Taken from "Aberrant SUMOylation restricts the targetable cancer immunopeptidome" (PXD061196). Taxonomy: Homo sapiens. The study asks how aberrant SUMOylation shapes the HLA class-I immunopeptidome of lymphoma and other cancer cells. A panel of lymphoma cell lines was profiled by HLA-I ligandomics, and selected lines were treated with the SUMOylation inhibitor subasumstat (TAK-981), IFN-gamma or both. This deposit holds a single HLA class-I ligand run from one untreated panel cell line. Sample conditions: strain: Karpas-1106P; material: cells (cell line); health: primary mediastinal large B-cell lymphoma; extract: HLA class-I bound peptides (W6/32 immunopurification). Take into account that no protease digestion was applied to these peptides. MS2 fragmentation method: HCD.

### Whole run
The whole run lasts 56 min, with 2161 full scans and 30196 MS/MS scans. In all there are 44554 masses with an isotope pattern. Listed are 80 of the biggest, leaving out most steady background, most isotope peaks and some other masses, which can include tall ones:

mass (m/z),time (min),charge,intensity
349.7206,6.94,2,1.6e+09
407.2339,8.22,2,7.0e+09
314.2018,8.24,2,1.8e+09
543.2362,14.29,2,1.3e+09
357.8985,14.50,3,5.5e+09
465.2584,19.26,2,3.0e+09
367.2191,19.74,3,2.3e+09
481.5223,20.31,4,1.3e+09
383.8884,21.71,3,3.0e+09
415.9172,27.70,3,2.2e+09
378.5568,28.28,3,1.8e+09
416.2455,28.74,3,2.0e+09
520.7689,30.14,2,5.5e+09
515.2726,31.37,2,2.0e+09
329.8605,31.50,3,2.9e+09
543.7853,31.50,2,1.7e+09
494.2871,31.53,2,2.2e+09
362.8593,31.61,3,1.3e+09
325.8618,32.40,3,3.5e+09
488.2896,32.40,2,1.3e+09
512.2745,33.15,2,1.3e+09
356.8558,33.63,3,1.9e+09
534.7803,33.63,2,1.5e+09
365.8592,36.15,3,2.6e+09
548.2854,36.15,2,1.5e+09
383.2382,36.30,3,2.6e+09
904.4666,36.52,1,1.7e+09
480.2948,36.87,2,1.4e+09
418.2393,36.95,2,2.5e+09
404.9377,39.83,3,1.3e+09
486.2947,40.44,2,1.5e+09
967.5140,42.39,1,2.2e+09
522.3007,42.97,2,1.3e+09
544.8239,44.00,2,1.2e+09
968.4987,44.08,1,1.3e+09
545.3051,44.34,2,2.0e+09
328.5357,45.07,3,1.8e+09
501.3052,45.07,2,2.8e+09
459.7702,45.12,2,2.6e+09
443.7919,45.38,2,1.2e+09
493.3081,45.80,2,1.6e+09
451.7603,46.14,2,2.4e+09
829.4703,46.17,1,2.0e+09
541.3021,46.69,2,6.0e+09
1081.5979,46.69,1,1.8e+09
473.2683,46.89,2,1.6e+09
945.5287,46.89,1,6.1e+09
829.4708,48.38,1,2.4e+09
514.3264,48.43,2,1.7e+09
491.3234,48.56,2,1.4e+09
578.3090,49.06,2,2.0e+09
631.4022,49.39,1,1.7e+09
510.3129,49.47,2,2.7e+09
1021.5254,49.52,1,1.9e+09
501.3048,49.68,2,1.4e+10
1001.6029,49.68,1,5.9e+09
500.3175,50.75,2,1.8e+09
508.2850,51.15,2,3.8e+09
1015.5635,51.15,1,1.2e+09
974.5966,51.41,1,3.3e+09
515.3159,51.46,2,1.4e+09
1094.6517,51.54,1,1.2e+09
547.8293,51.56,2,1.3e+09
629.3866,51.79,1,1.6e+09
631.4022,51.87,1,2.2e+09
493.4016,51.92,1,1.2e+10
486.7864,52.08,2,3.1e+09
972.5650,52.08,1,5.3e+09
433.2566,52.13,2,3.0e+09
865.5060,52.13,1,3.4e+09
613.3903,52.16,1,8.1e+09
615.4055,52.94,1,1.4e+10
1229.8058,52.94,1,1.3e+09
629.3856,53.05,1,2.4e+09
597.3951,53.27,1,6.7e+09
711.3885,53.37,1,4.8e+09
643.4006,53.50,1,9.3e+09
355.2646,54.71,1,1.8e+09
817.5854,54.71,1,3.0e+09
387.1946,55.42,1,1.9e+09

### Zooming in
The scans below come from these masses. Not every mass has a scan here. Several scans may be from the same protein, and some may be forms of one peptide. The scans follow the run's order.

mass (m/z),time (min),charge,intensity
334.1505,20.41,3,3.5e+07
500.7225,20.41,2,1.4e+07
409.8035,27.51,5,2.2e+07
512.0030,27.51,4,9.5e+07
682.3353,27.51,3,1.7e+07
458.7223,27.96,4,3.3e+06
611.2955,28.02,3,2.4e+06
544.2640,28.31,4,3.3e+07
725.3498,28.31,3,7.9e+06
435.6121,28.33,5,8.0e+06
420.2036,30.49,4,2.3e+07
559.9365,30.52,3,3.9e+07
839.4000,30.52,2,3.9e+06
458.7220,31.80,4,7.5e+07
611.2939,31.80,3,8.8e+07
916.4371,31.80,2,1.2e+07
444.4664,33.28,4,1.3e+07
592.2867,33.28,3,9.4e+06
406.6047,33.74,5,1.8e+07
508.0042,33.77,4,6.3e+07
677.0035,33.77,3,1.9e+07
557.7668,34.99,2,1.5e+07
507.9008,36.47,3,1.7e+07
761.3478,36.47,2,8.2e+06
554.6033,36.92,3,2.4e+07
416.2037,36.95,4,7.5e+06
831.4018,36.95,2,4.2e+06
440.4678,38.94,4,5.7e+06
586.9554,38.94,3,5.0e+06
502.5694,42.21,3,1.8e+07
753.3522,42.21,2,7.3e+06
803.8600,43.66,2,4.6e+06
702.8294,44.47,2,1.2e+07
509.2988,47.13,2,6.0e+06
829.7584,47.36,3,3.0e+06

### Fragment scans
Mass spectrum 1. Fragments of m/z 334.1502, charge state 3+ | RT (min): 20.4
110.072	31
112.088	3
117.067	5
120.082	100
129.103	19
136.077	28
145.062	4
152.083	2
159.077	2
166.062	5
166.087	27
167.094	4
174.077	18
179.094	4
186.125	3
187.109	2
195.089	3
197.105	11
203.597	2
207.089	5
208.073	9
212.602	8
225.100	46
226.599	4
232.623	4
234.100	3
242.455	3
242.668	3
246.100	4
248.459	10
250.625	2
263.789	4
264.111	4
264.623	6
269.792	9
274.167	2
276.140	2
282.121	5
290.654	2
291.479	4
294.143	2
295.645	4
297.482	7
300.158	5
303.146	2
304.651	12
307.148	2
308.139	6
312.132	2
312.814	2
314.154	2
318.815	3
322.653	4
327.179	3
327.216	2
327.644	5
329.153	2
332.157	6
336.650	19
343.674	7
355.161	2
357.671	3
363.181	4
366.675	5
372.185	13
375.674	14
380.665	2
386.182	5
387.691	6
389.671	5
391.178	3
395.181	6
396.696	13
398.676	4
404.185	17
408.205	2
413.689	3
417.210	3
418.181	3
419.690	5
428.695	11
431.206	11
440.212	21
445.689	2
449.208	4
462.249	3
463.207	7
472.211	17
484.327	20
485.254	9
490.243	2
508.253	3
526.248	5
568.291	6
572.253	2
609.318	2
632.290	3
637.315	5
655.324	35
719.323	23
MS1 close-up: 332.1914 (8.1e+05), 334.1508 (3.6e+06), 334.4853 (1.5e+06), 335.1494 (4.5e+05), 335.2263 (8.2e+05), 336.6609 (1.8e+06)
Fragment matches: {"120.08": "F immonium", "655.32": "y5-CH4SO", "110.07": "H immonium", "136.08": "Y immonium", "166.09": "y1", "719.32": "y5", "440.21": "y7-CH4SO^2", "336.65": "b6^2", "472.21": "y7^2", "396.70": "y6-CH4SO^2", "428.70": "y6^2", "485.25": "y3", "463.21": "y7-H2O^2", "568.29": "y4-CH4SO", "308.14": "y4-NH3^2", "117.07": "a2", "419.69": "y6-H2O^2", "327.64": "b6-H2O^2", "282.12": "b3", "145.06": "b2", "264.11": "b3-H2O", "418.18": "b7^2", "391.18": "int. SM[Oxidation]R", "112.09": "R-NH3 immonium", "632.29": "y4", "312.13": "int. SHS", "329.15": "y2"}
Best match: GSHSM[Oxidation]RYF
Reliability: 99%
Runners-up: none found
From: HLA class I histocompatibility antigen, A alpha chain (HLA-A, P04439) (or a close relative)

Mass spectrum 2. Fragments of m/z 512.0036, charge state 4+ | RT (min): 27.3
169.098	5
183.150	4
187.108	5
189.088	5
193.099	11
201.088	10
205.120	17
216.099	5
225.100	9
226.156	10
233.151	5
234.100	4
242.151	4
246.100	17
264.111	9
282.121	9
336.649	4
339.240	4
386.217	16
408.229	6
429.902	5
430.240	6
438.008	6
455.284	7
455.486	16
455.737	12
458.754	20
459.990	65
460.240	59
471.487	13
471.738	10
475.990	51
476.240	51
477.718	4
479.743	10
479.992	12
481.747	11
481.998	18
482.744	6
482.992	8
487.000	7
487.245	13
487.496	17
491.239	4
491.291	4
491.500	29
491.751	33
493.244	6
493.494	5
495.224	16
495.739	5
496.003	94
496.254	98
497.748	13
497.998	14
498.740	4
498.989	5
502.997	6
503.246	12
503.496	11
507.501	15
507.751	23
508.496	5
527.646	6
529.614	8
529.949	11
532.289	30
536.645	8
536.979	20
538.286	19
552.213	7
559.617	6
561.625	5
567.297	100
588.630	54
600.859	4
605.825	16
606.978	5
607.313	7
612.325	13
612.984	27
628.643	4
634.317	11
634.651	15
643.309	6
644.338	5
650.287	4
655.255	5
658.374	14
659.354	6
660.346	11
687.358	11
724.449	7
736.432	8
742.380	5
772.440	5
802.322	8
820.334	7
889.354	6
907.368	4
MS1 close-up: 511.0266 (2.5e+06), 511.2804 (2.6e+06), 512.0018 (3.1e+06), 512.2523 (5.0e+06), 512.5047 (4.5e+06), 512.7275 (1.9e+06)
Fragment matches: {"496.25": "p-CH4SO^4 M+1", "496.00": "p-CH4SO^4", "588.63": "y15^3", "476.24": "y16^4 M+1", "475.99": "y16^4", "532.29": "y10^2", "507.75": "p-NH3^4", "458.75": "y9^2", "386.22": "y4", "605.83": "y11^2", "507.50": "p-H2O^4", "634.65": "y16^3 M+1", "498.00": "y17^4 M+1", "497.75": "y17^4", "612.33": "y6-NH3", "687.36": "y12^2", "634.32": "y16^3", "264.11": "b3-H2O", "282.12": "b3", "559.62": "y14^3", "408.23": "y8^2", "650.29": "b11-H2O^2", "336.65": "b6^2"}
Best match: GSHSM[Oxidation]RYFFTSVSRPGRG
Reliability: 99%
Runners-up: none found
From: HLA class I histocompatibility antigen, A alpha chain (HLA-A, P04439)

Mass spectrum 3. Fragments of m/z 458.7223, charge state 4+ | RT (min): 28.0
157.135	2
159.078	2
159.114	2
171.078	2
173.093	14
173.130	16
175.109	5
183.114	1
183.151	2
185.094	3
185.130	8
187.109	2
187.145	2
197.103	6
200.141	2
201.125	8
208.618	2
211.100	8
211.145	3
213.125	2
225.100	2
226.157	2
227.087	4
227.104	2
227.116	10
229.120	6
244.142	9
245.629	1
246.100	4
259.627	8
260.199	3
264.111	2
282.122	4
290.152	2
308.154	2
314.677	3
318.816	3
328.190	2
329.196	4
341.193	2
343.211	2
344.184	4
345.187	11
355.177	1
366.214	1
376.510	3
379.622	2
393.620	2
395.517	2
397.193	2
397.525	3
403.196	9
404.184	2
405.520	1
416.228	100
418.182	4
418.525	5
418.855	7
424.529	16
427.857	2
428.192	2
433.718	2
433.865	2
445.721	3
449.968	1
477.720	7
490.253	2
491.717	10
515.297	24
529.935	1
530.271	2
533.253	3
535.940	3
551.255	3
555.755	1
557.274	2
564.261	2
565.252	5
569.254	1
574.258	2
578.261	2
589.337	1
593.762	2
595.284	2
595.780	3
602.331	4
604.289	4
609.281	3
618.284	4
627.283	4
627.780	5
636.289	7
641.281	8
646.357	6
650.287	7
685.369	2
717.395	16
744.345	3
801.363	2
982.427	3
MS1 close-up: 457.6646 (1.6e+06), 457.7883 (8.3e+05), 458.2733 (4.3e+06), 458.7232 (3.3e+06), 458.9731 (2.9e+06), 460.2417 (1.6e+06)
Fragment matches: {"416.23": "y4", "515.30": "y5", "173.09": "y2", "491.72": "b8^2", "650.29": "b11-H2O^2", "565.25": "b9^2", "329.20": "y3", "282.12": "b3", "418.18": "b7^2", "602.33": "y6", "982.43": "b8", "343.21": "int. VSR", "264.11": "b3-H2O", "208.62": "y4^2", "490.25": "y9-H2O^2", "685.37": "y7-H2O"}
Best match: GSHSM[Oxidation]RYFFTSVSRPG
Reliability: 98%
Runners-up: none found
From: HLA class I histocompatibility antigen, A alpha chain (HLA-A, P04439)

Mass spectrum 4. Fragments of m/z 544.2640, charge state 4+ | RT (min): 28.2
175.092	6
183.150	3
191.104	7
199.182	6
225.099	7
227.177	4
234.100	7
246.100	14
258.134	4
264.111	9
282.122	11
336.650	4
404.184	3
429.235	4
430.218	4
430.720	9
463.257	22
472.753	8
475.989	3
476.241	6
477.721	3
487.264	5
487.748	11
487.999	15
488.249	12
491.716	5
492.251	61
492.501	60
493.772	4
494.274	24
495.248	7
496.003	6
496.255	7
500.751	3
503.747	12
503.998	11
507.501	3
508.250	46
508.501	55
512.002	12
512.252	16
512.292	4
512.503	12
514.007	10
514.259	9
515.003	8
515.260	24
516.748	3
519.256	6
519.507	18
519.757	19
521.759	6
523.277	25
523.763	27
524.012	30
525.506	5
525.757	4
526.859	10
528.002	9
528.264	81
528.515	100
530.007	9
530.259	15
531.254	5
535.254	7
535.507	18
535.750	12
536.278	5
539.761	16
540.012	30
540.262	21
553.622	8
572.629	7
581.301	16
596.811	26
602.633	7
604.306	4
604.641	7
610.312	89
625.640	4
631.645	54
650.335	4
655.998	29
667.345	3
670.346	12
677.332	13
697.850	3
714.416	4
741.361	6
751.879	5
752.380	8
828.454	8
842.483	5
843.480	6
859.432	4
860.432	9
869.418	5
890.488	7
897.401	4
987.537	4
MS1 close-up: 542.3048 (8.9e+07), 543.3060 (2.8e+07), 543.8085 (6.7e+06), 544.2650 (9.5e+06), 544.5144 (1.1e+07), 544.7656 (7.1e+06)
Relative to scan 2, this peptide measures about 129.04 Da heavier. The peaks in common include that scan's b3 and b6^2. Shifted by that mass, divided by the ion's charge: scan 2's y4 to 515.26 (y5 here), y8^2 to 472.75 (y9^2 here), y9^2 to 523.28 (y10^2 here), y10^2 to 596.81 (y11^2 here), y11^2 to 670.35 (y12^2 here).
Fragment matches: {"528.52": "p-CH4SO^4 M+1", "528.26": "p-CH4SO^4", "508.50": "y17^4 M+1", "631.65": "y16^3", "508.25": "y17^4", "540.01": "p-NH3^4", "596.81": "y11^2", "523.28": "y10^2", "515.26": "y5", "540.26": "p-NH3^4 M+1", "539.76": "p-H2O^4", "530.26": "y18^4 M+1", "677.33": "y17^3", "670.35": "y12^2", "282.12": "b3", "530.01": "y18^4", "264.11": "b3-H2O", "752.38": "y13^2 M+1", "472.75": "y9^2", "553.62": "y14^3", "602.63": "y15^3", "751.88": "y13^2", "491.72": "b8^2", "258.13": "y5^2", "429.24": "y8^2", "336.65": "b6^2"}
Best match: GSHSM[Oxidation]RYFFTSVSRPGRGE
Reliability: 99%
Runners-up: none found
From: HLA class I histocompatibility antigen, A alpha chain (HLA-A, P04439)

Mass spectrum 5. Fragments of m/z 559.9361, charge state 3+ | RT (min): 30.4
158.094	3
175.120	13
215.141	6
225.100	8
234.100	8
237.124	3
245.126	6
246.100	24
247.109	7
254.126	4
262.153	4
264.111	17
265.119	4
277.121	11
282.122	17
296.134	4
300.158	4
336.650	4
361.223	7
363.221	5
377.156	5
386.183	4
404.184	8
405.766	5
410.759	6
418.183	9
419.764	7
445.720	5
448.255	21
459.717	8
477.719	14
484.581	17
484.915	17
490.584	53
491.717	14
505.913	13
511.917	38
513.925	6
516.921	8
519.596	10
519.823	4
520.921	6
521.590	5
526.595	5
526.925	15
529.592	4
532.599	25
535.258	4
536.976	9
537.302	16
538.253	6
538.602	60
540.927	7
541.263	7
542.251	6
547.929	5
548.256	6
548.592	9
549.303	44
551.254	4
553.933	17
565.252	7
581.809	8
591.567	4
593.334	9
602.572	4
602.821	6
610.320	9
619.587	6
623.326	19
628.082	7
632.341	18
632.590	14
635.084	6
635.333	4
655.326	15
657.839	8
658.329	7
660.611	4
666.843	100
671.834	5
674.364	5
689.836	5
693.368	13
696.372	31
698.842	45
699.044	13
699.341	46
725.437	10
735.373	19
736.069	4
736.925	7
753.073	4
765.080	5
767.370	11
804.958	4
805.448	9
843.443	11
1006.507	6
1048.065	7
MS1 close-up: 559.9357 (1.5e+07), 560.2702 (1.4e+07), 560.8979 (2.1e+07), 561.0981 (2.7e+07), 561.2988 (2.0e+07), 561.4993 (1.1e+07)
Against scan 3, the neutral mass is about 154.07 Da lighter. The peaks in common include that scan's b3, b7^2, b8^2 and b9^2. Moved by the same mass: that scan's y3 to 175.12 (y1 here), y4 to 262.15 (y2 here), y5 to 361.22 (y3 here), y6 to 448.26 (y4 here).
Fragment matches: {"666.84": "y11-CH4SO^2", "538.60": "p-CH4SO^3", "699.34": "y11^2 M+1", "698.84": "y11^2", "549.30": "y5", "511.92": "y12^3", "696.37": "y6", "448.26": "y4", "623.33": "y10-CH4SO^2", "735.37": "y12-CH4SO^2", "264.11": "b3-H2O", "282.12": "b3", "553.93": "p-H2O^3", "655.33": "y10^2", "491.72": "b8^2", "175.12": "y1", "843.44": "y7", "767.37": "y12^2", "418.18": "b7^2", "581.81": "y9^2", "541.26": "y13^3 M+1", "540.93": "y13^3", "565.25": "b9^2", "361.22": "y3", "245.13": "y2-NH3", "1006.51": "y8", "689.84": "y11-H2O^2", "262.15": "y2", "336.65": "b6^2", "254.13": "a3", "158.09": "y1-NH3"}
Best match: GSHSM[Oxidation]RYFFTSVSR
Reliability: 99%
Runners-up: none found
From: HLA class I histocompatibility antigen, A alpha chain (HLA-A, P04439)

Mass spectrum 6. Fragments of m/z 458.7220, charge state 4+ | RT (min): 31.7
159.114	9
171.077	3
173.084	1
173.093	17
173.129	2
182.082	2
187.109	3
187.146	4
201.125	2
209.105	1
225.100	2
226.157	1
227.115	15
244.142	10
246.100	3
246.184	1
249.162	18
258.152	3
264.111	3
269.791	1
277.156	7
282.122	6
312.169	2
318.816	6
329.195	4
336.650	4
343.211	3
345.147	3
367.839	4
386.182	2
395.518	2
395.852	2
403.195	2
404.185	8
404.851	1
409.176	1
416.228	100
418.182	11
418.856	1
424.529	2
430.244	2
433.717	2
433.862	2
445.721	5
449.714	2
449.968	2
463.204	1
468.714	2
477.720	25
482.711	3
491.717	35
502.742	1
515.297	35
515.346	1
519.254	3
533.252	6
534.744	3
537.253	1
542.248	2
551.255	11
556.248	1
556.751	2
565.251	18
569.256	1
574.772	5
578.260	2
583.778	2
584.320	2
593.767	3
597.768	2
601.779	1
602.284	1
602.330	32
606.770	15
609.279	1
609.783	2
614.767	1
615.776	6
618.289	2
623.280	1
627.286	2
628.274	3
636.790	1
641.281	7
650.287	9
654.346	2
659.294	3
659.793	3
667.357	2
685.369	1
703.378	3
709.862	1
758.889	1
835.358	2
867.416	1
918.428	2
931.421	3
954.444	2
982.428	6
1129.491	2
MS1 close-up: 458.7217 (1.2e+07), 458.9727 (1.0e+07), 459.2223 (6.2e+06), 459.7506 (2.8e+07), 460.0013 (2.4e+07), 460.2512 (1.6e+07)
Same precursor as scan 3, but 4 min later. Recurring here: scan 3's b8, b8^2, b9^2, y2, y3, y4, y5 and y6.
Fragment matches: {"416.23": "y4", "491.72": "b8^2", "515.30": "y5", "602.33": "y6", "565.25": "b9^2", "173.09": "y2", "606.77": "b10-H2O^2", "418.18": "b7^2", "244.14": "int. SR", "650.29": "b11-H2O^2", "159.11": "int. SV-CO", "282.12": "b3", "982.43": "b8", "615.78": "b10^2", "329.20": "y3", "336.65": "b6^2", "264.11": "b3-H2O", "659.79": "b11^2 M+1", "482.71": "b8-H2O^2", "343.21": "int. VSR", "659.29": "b11^2", "187.11": "int. SV", "258.15": "y5^2", "703.38": "y7", "918.43": "b8-CH4SO", "430.24": "int. SVSR", "584.32": "y6-H2O", "835.36": "b7", "1129.49": "b9", "225.10": "int. SH", "312.17": "y3-NH3", "685.37": "y7-H2O", "556.25": "b9-H2O^2", "409.18": "b7-H2O^2"}
Best match: GSHSM[Oxidation]RYFFTSVSRPG
Reliability: 99%
Runners-up: none found
From: HLA class I histocompatibility antigen, A alpha chain (HLA-A, P04439)

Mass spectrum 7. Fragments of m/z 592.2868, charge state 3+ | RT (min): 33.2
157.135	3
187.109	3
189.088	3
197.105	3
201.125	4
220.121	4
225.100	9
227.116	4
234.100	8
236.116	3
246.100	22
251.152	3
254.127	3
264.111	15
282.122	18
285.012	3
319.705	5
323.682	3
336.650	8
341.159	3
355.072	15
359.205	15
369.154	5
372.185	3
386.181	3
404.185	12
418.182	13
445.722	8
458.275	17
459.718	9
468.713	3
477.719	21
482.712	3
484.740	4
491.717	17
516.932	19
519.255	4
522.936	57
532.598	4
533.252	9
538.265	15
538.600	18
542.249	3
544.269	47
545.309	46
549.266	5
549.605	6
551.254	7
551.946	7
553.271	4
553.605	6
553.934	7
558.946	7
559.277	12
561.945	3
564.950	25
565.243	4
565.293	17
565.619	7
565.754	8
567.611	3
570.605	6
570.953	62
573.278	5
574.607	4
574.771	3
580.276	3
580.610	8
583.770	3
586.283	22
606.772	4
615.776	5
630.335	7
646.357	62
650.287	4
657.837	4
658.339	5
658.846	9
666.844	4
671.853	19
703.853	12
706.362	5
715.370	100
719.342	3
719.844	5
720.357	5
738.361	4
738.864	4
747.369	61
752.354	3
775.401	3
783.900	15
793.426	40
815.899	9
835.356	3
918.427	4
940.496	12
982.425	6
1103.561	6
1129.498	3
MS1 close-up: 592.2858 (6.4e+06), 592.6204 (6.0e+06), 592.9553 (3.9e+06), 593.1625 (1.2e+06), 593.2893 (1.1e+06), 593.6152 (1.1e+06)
Relative to scan 6, this peptide measures about 57.02 Da lighter. Shared peaks include that scan's b3, b6^2, b7, b7^2, b8, b8^2, b9 and b10^2. Moved by the same mass: scan 6's y4 to 359.21 (y3 here), y5 to 458.28 (y4 here), y6 to 545.31 (y5 here), y7 to 646.36 (y6 here).
Fragment matches: {"715.37": "y12-CH4SO^2", "646.36": "y6", "570.95": "p-CH4SO^3", "747.37": "y12^2", "544.27": "y13^3", "545.31": "y5", "793.43": "y7", "586.28": "p-H2O^3", "671.85": "y11-CH4SO^2", "282.12": "b3", "491.72": "b8^2", "458.28": "y4", "783.90": "y13-CH4SO^2", "264.11": "b3-H2O", "359.21": "y3", "418.18": "b7^2", "940.50": "y8", "703.85": "y11^2", "815.90": "y13^2", "336.65": "b6^2", "630.34": "y10^2", "982.43": "b8", "1103.56": "y9", "369.15": "b4", "615.78": "b10^2", "573.28": "y14^3", "738.86": "y12-H2O^2 M+1", "738.36": "y12-H2O^2", "650.29": "b11-H2O^2", "606.77": "b10-H2O^2", "918.43": "b8-CH4SO", "254.13": "a3", "323.68": "y6^2", "482.71": "b8-H2O^2", "341.16": "a4", "1129.50": "b9", "835.36": "b7"}
Best match: GSHSM[Oxidation]RYFFTSVSRP
Reliability: 99%
Runners-up: none found
From: HLA class I histocompatibility antigen, A alpha chain (HLA-A, P04439)

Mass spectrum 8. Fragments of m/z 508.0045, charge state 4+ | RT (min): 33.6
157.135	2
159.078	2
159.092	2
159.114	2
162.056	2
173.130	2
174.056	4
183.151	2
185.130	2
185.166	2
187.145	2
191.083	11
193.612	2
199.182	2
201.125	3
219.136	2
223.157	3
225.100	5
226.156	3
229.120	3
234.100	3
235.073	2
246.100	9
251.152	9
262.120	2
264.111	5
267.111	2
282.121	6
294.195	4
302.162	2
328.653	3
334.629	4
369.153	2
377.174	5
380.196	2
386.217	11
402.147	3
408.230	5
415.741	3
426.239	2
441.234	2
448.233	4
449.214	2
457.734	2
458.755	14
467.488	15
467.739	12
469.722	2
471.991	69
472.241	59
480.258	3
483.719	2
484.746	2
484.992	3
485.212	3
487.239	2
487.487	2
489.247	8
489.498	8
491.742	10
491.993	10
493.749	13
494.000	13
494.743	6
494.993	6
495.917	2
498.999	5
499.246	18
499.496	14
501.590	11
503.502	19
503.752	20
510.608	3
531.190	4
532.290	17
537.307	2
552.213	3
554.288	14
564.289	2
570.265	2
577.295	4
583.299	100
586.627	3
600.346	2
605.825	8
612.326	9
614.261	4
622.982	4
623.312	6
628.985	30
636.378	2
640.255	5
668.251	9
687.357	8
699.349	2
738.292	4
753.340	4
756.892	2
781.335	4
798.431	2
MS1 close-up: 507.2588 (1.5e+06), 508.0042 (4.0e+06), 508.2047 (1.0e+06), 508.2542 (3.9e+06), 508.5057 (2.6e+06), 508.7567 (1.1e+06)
Relative to scan 2, the neutral mass is about 16.00 Da lighter. The peaks in common include scan 2's b3, y4, y8^2, y9^2, y10^2, y11^2 and y12^2. Shifted by that mass, divided by the ion's charge: scan 2's b6^2 to 328.65, y14^3 to 554.29, y15^3 to 583.30, y16^3 to 628.99, y16^4 to 471.99.
Fragment matches: {"583.30": "y15^3", "471.99": "y16^4", "472.24": "y16^4 M+1", "628.99": "y16^3", "503.75": "p-NH3^4", "503.50": "p-H2O^4", "532.29": "y10^2", "458.76": "y9^2", "554.29": "y14^3", "493.75": "y17^4", "494.00": "y17^4 M+1", "386.22": "y4", "612.33": "y6-NH3", "605.83": "y11^2", "687.36": "y12^2", "282.12": "b3", "264.11": "b3-H2O", "408.23": "y8^2", "328.65": "b6^2", "510.61": "y13^3", "483.72": "b8^2", "756.89": "y13-NH3^2", "193.61": "y4^2", "798.43": "y8-NH3", "369.15": "b4"}
Best match: GSHSMRYFFTSVSRPGRG
Reliability: 99%
Runners-up: none found
From: HLA class I histocompatibility antigen, A alpha chain (HLA-A, P04439)

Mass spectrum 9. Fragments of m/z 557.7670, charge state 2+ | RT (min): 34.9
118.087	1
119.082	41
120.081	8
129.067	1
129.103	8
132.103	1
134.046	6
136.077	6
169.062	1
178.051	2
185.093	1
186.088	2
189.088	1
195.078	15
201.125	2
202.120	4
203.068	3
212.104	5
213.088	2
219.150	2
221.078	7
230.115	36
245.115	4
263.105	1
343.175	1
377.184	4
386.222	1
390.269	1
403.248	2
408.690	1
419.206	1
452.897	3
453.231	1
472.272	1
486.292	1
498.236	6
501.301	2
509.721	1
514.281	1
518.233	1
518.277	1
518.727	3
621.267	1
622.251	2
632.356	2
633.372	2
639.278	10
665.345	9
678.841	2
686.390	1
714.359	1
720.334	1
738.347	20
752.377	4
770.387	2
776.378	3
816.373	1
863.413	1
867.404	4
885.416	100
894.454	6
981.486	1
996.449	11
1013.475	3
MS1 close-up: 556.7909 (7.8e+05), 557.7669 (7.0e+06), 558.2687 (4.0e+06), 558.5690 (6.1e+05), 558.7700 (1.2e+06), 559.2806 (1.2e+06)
Fragment matches: {"885.42": "y7", "230.12": "b2", "738.35": "y6", "996.45": "y8-NH3", "639.28": "y5", "120.08": "F immonium", "221.08": "y2", "498.24": "y8-H2O^2", "134.05": "y1", "894.45": "b7", "212.10": "b2-H2O", "867.40": "y7-H2O", "202.12": "a2", "377.18": "b3", "1013.48": "y8", "203.07": "y2-H2O", "632.36": "b5", "622.25": "y5-NH3", "213.09": "b2-NH3", "403.25": "int. FVR", "518.28": "int. VRFD", "981.49": "b8", "621.27": "y5-H2O", "720.33": "y6-H2O", "419.21": "int. RFD", "263.11": "int. FD"}
Best match: TQFVRFDSD
Reliability: 99%
Runners-up: none found
From: HLA class I histocompatibility antigen, A alpha chain (HLA-A, P04439) (or a close relative)

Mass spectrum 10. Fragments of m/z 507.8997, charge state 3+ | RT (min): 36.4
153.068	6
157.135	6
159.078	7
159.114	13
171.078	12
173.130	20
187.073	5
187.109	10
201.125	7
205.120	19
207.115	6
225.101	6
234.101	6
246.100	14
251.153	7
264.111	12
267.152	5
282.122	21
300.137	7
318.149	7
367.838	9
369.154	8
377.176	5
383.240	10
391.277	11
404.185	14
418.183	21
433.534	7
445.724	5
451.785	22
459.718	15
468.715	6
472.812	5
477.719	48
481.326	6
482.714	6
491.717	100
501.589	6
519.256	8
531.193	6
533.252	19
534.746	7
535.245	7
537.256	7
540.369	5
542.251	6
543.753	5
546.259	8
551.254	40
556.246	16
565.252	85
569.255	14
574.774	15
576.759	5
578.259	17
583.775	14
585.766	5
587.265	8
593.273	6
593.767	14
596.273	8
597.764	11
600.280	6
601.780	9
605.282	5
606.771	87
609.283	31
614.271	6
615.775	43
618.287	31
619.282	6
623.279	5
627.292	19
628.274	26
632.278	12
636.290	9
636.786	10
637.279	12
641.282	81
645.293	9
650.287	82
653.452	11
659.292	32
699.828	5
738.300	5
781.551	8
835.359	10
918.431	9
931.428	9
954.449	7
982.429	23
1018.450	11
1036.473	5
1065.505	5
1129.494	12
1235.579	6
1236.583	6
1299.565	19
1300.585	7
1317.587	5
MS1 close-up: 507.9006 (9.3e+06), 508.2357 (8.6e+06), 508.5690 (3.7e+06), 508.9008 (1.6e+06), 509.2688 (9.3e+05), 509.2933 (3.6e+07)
Relative to scan 5, the neutral mass is about 156.11 Da lighter. Shared peaks include that scan's b3, b7^2, b8^2 and b9^2. Shifted by that mass: scan 5's y3 to 205.12 (y2 here).
Fragment matches: {"491.72": "b8^2", "606.77": "b10-H2O^2", "565.25": "b9^2", "650.29": "b11-H2O^2", "615.78": "b10^2", "659.29": "b11^2", "982.43": "b8", "282.12": "b3", "418.18": "b7^2", "205.12": "y2", "1299.57": "b11-H2O", "556.25": "b9-H2O^2", "264.11": "b3-H2O", "1129.49": "b9", "187.11": "y2-H2O", "835.36": "b7", "918.43": "b8-CH4SO", "369.15": "b4", "225.10": "int. SH", "482.71": "b8-H2O^2", "1317.59": "b11", "699.83": "b12-H2O^2"}
Best match: GSHSM[Oxidation]RYFFTSVS
Reliability: 99%
Runners-up: none found
From: HLA class I histocompatibility antigen, A alpha chain (HLA-A, P04439)

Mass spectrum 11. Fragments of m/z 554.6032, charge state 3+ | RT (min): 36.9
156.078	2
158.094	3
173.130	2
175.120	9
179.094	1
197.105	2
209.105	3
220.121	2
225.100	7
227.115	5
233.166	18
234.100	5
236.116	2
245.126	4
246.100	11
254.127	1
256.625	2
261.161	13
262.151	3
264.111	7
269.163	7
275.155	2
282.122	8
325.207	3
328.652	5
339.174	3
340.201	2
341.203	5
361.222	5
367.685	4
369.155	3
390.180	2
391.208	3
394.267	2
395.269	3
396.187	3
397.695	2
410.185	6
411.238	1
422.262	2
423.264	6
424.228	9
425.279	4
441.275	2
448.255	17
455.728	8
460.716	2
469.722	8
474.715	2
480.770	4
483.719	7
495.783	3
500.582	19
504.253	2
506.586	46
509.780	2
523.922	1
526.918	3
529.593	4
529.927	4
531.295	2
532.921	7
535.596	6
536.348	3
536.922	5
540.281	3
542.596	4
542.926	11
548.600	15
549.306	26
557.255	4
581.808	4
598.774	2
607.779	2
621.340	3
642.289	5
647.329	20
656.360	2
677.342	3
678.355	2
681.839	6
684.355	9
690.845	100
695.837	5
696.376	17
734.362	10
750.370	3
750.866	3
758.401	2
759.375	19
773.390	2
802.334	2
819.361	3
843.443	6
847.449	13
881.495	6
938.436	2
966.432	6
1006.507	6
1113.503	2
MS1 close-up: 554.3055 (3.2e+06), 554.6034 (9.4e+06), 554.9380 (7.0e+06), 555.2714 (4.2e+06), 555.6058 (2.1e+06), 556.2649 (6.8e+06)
Compared with scan 5, this peptide measures about 16.00 Da lighter. Shared peaks include scan 5's y2, y3, y4, y5, y6, y7, y8 and y9^2. Shifted by that mass, divided by the ion's charge: that scan's b6^2 to 328.65, b7^2 to 410.19, b8^2 to 483.72, b9^2 to 557.26, y10^2 to 647.33.
Fragment matches: {"690.85": "y11^2", "506.59": "y12^3", "549.31": "y5", "647.33": "y10^2", "759.38": "y12^2", "448.26": "y4", "696.38": "y6", "548.60": "p-H2O^3", "175.12": "y1", "282.12": "b3", "264.11": "b3-H2O", "225.10": "int. SH", "483.72": "b8^2", "681.84": "y11-H2O^2", "535.60": "y13^3", "1006.51": "y8", "410.19": "b7^2", "966.43": "b8", "843.44": "y7", "361.22": "y3", "328.65": "b6^2", "642.29": "b11-H2O^2", "245.13": "y2-NH3", "557.26": "b9^2", "581.81": "y9^2", "262.15": "y2", "750.87": "y12-NH3^2", "158.09": "y1-NH3", "819.36": "b7", "369.16": "b4", "750.37": "y12-H2O^2", "607.78": "b10^2", "1113.50": "b9", "938.44": "a8", "474.72": "b8-H2O^2", "802.33": "b7-NH3", "531.30": "y5-H2O", "598.77": "b10-H2O^2", "197.11": "int. SH-CO", "275.16": "y5^2", "254.13": "a3"}
Best match: GSHSMRYFFTSVSR
Reliability: 99%
Runners-up: none found
From: HLA class I histocompatibility antigen, A alpha chain (HLA-A, P04439)

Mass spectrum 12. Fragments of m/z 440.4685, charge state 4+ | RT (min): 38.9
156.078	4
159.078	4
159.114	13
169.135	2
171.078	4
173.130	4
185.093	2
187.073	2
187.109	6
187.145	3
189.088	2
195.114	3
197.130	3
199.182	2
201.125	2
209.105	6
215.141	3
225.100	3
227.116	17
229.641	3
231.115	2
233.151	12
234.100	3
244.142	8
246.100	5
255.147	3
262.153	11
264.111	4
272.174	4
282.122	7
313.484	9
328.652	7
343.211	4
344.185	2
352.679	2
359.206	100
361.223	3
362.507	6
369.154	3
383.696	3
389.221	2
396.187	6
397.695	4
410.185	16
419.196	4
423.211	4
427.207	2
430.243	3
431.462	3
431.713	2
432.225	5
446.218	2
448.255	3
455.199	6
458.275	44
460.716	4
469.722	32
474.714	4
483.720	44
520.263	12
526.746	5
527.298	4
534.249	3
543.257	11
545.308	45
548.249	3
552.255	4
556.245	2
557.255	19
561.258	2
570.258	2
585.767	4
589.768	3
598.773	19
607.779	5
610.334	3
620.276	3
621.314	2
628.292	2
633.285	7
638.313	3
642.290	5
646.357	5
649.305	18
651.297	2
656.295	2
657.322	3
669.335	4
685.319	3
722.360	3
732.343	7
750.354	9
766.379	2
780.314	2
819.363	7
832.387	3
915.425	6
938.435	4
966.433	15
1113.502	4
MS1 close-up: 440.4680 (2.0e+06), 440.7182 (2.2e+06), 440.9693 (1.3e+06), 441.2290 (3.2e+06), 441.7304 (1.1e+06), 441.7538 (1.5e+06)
Against scan 7, the neutral mass is about 15.99 Da lighter. Recurring here: scan 7's b3, b4, y3, y4, y5 and y6. Moved by the same mass, divided by the ion's charge: that scan's b6^2 to 328.65, b7 to 819.36, b7^2 to 410.19, b8 to 966.43, b8^2 to 483.72.
Fragment matches: {"359.21": "y3", "545.31": "y5", "458.28": "y4", "483.72": "b8^2", "598.77": "b10-H2O^2", "557.26": "b9^2", "410.19": "b7^2", "966.43": "b8", "159.11": "int. SV-CO", "244.14": "int. SR", "328.65": "b6^2", "282.12": "b3", "819.36": "b7", "187.11": "int. SV", "646.36": "y6", "607.78": "b10^2", "642.29": "b11-H2O^2", "171.08": "int. TS-H2O", "1113.50": "b9", "938.44": "a8", "474.71": "b8-H2O^2", "264.11": "b3-H2O", "272.17": "y2", "343.21": "int. VSR", "527.30": "y5-H2O", "229.64": "y4^2", "225.10": "int. SH", "430.24": "int. SVSR", "548.25": "b9-H2O^2", "255.15": "y2-NH3", "369.15": "b4", "189.09": "int. TS", "656.30": "b6", "651.30": "b11^2"}
Best match: GSHSMRYFFTSVSRP
Reliability: 99%
Runners-up: none found
From: HLA class I histocompatibility antigen, A alpha chain (HLA-A, P04439)

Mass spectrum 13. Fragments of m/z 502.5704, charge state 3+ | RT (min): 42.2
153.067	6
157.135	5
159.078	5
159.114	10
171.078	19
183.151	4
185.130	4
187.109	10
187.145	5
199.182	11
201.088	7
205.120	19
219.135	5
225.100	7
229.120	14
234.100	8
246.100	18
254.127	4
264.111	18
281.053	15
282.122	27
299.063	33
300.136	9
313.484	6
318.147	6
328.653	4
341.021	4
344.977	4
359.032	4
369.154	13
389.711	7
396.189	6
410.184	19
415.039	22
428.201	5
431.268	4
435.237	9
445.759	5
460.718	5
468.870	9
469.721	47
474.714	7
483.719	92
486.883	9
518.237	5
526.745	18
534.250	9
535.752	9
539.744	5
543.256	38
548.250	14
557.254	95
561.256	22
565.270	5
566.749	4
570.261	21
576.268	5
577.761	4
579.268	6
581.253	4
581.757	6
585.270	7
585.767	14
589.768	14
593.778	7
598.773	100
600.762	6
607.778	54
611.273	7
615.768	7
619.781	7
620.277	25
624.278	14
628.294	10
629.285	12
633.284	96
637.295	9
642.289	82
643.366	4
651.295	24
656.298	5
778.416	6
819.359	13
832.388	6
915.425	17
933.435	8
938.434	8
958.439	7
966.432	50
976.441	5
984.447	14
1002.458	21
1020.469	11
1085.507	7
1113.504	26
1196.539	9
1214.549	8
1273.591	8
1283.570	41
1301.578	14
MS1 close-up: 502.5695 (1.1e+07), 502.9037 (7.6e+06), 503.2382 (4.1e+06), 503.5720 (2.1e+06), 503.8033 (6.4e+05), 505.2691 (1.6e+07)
Compared with scan 10, the neutral mass is about 15.99 Da lighter. Recurring here: scan 10's b3, b4 and y2. Shifted by that mass, divided by the ion's charge: scan 10's b7 to 819.36, b7^2 to 410.18, b8 to 966.43, b8^2 to 483.72, b9 to 1113.50.
Fragment matches: {"598.77": "b10-H2O^2", "557.25": "b9^2", "483.72": "b8^2", "642.29": "b11-H2O^2", "607.78": "b10^2", "966.43": "b8", "1283.57": "b11-H2O", "282.12": "b3", "1113.50": "b9", "651.30": "b11^2", "410.18": "b7^2", "205.12": "y2", "264.11": "b3-H2O", "1301.58": "b11", "548.25": "b9-H2O^2", "819.36": "b7", "369.15": "b4", "187.11": "y2-H2O", "1196.54": "b10-H2O", "1214.55": "b10", "938.43": "a8", "1273.59": "a11", "1085.51": "a9", "225.10": "int. SH", "474.71": "b8-H2O^2", "832.39": "y7-H2O", "656.30": "b6", "328.65": "b6^2", "254.13": "a3"}
Best match: GSHSMRYFFTSVS
Reliability: 99%
Runners-up: none found
From: HLA class I histocompatibility antigen, A alpha chain (HLA-A, P04439)

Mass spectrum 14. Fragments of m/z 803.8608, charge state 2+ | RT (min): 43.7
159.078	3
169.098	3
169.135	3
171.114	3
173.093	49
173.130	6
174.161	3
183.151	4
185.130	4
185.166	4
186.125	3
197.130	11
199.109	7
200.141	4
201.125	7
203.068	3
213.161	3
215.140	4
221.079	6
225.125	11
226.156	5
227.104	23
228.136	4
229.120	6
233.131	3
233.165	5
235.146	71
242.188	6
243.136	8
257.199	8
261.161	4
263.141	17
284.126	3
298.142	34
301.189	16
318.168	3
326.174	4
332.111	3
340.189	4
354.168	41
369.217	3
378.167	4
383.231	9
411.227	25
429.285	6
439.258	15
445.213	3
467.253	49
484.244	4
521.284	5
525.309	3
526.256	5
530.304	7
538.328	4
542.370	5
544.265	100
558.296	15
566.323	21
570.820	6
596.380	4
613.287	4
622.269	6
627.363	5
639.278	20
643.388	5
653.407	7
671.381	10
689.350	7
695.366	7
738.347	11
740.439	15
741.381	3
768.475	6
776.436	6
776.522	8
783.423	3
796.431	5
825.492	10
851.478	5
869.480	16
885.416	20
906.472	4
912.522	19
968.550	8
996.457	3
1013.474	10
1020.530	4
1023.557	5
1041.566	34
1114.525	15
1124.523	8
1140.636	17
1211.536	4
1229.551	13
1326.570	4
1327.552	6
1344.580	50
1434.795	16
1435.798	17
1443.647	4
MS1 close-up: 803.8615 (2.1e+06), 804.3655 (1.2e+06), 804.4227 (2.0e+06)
Compared with scan 9, this peptide measures about 492.19 Da heavier. Recurring here: that scan's y2, y5, y6, y7 and y8.
Fragment matches: {"235.15": "a2", "1344.58": "y11", "885.42": "y7", "639.28": "y5", "263.14": "b2", "1114.53": "y9", "1229.55": "y10", "738.35": "y6", "1013.47": "y8", "221.08": "y2", "1327.55": "y11-NH3", "378.17": "b3", "1443.65": "y12", "1326.57": "y11-H2O", "1211.54": "y10-H2O", "332.11": "int. DDT", "203.07": "y2-H2O", "996.46": "y8-NH3"}
Best match: YVDDTQFVRFDSD
Reliability: 99%
Runners-up: none found
From: HLA class I histocompatibility antigen, A alpha chain (HLA-A, P04439) (or a close relative)

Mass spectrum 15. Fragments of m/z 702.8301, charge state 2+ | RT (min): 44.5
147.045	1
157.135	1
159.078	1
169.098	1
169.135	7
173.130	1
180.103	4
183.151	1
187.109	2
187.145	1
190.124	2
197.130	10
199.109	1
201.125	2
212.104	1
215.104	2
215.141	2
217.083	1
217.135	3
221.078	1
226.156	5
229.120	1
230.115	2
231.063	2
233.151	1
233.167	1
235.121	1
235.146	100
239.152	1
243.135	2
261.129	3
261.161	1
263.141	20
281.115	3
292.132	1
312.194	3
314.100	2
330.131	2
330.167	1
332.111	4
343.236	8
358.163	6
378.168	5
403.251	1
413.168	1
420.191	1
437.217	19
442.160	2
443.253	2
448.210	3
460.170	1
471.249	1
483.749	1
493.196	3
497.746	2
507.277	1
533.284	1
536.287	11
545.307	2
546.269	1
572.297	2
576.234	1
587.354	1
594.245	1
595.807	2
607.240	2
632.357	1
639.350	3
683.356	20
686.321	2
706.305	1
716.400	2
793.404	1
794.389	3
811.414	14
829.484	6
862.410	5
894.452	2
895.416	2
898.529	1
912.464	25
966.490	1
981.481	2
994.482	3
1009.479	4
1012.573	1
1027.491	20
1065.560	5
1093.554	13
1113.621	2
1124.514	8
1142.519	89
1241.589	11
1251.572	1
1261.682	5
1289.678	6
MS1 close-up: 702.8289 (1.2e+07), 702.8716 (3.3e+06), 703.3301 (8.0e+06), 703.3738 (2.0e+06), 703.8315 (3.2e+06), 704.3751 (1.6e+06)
Relative to scan 14, this peptide measures about 202.06 Da lighter. The peaks in common include that scan's b2 and b3. Moved by the same mass: that scan's y5 to 437.22 (y3 here), y6 to 536.29 (y4 here), y7 to 683.36 (y5 here), y8 to 811.41 (y6 here), y9 to 912.46 (y7 here).
Fragment matches: {"235.15": "a2", "1142.52": "y9", "912.46": "y7", "263.14": "b2", "683.36": "y5", "1027.49": "y8", "437.22": "y3", "811.41": "y6", "536.29": "y4", "1241.59": "y10", "1124.51": "y9-H2O", "378.17": "b3", "1009.48": "y8-H2O", "332.11": "int. DDT", "794.39": "y6-NH3", "281.12": "y2", "493.20": "b4", "230.12": "int. TQ", "314.10": "int. DDT-H2O", "215.10": "int. VD", "894.45": "y7-H2O", "231.06": "int. DD", "330.13": "int. VDD", "187.11": "int. VD-CO", "217.08": "int. DT", "420.19": "y3-NH3", "460.17": "int. DDTQ", "594.25": "b5", "212.10": "int. TQ-H2O", "576.23": "b5-H2O", "793.40": "y6-H2O", "403.25": "int. FVR"}
Best match: YVDDTQFVRFD
Reliability: 99%
Runners-up: none found
From: HLA class I histocompatibility antigen, A alpha chain (HLA-A, P04439) (or a close relative)

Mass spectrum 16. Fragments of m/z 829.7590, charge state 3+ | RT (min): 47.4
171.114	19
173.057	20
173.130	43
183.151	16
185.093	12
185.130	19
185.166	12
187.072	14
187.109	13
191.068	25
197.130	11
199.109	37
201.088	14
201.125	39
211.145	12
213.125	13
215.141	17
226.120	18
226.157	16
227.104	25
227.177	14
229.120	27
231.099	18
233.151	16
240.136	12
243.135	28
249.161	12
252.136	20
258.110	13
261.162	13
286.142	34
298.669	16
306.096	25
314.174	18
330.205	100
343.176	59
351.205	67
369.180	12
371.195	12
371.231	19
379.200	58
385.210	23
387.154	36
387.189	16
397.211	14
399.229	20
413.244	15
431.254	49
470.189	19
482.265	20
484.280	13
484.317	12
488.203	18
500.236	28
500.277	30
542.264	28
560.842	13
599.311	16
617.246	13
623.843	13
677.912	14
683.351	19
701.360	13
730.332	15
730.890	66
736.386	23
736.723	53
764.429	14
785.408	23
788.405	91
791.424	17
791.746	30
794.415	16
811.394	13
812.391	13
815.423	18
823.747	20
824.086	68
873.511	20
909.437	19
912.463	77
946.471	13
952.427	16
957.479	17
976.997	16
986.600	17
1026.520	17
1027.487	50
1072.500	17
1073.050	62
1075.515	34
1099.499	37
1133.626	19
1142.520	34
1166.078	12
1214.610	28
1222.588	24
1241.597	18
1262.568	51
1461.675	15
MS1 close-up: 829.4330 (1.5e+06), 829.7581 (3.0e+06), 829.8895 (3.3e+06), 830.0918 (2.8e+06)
Relative to scan 15, the neutral mass is about 1082.61 Da heavier. Shared peaks include scan 15's y5, y7, y8, y9 and y10.
Fragment matches: {"788.41": "b14^2", "912.46": "y7", "824.09": "p-NH3^3", "730.89": "b13^2", "1073.05": "y18^2", "343.18": "b3", "1027.49": "y8", "1142.52": "y9", "823.75": "p-H2O^3", "683.35": "y5", "1241.60": "y10", "298.67": "b5^2", "1461.68": "y12", "623.84": "b11^2", "946.47": "y16^2", "1166.08": "y20^2"}
Best match: RGEPRFIAVGYVDDTQFVRFD
Reliability: 99%
Runners-up: none found
From: HLA class I histocompatibility antigen, A alpha chain (HLA-A, P04439)

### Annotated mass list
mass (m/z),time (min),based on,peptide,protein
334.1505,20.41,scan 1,GSHSM[Oxidation]RYF,HLA-A (or a close relative)
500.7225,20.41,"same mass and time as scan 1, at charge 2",GSHSM[Oxidation]RYF,HLA-A (or a close relative)
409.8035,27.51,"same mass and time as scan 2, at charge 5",GSHSM[Oxidation]RYFFTSVSRPGRG,HLA-A
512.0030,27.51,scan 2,GSHSM[Oxidation]RYFFTSVSRPGRG,HLA-A
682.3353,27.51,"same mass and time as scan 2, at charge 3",GSHSM[Oxidation]RYFFTSVSRPGRG,HLA-A
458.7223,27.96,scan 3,GSHSM[Oxidation]RYFFTSVSRPG,HLA-A
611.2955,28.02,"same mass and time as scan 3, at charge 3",GSHSM[Oxidation]RYFFTSVSRPG,HLA-A
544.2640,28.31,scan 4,GSHSM[Oxidation]RYFFTSVSRPGRGE,HLA-A
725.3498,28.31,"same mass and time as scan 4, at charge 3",GSHSM[Oxidation]RYFFTSVSRPGRGE,HLA-A
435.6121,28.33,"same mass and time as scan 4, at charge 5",GSHSM[Oxidation]RYFFTSVSRPGRGE,HLA-A
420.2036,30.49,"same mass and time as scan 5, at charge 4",GSHSM[Oxidation]RYFFTSVSR,HLA-A
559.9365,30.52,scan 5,GSHSM[Oxidation]RYFFTSVSR,HLA-A
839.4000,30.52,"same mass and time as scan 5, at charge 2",GSHSM[Oxidation]RYFFTSVSR,HLA-A
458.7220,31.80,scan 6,GSHSM[Oxidation]RYFFTSVSRPG,HLA-A
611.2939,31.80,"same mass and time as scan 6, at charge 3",GSHSM[Oxidation]RYFFTSVSRPG,HLA-A
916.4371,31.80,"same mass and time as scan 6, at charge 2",GSHSM[Oxidation]RYFFTSVSRPG,HLA-A
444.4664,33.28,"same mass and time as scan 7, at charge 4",GSHSM[Oxidation]RYFFTSVSRP,HLA-A
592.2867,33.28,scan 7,GSHSM[Oxidation]RYFFTSVSRP,HLA-A
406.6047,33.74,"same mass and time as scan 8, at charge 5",GSHSMRYFFTSVSRPGRG,HLA-A
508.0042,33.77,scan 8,GSHSMRYFFTSVSRPGRG,HLA-A
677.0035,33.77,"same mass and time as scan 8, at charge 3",GSHSMRYFFTSVSRPGRG,HLA-A
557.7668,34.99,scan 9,TQFVRFDSD,HLA-A (or a close relative)
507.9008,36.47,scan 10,GSHSM[Oxidation]RYFFTSVS,HLA-A
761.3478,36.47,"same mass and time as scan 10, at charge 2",GSHSM[Oxidation]RYFFTSVS,HLA-A
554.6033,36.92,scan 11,GSHSMRYFFTSVSR,HLA-A
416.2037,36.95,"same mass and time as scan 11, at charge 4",GSHSMRYFFTSVSR,HLA-A
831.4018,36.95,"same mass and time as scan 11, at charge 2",GSHSMRYFFTSVSR,HLA-A
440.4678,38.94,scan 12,GSHSMRYFFTSVSRP,HLA-A
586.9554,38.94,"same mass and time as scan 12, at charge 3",GSHSMRYFFTSVSRP,HLA-A
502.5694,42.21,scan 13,GSHSMRYFFTSVS,HLA-A
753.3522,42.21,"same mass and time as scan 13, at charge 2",GSHSMRYFFTSVS,HLA-A
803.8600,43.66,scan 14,YVDDTQFVRFDSD,HLA-A (or a close relative)
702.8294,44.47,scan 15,YVDDTQFVRFD,HLA-A (or a close relative)
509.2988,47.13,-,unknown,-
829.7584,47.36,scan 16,RGEPRFIAVGYVDDTQFVRFD,HLA-A

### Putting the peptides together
- Scans 1, 2, 3, 4, 5, 6, 7, 8, 9, 10, 11, 12, 13, 14, 15 and 16: 11 peptides of HLA class I histocompatibility antigen, A alpha chain (HLA-A, P04439). These scans cover residues 25-63 of its 365 residues. 4 of the peptides could also come from a close relative.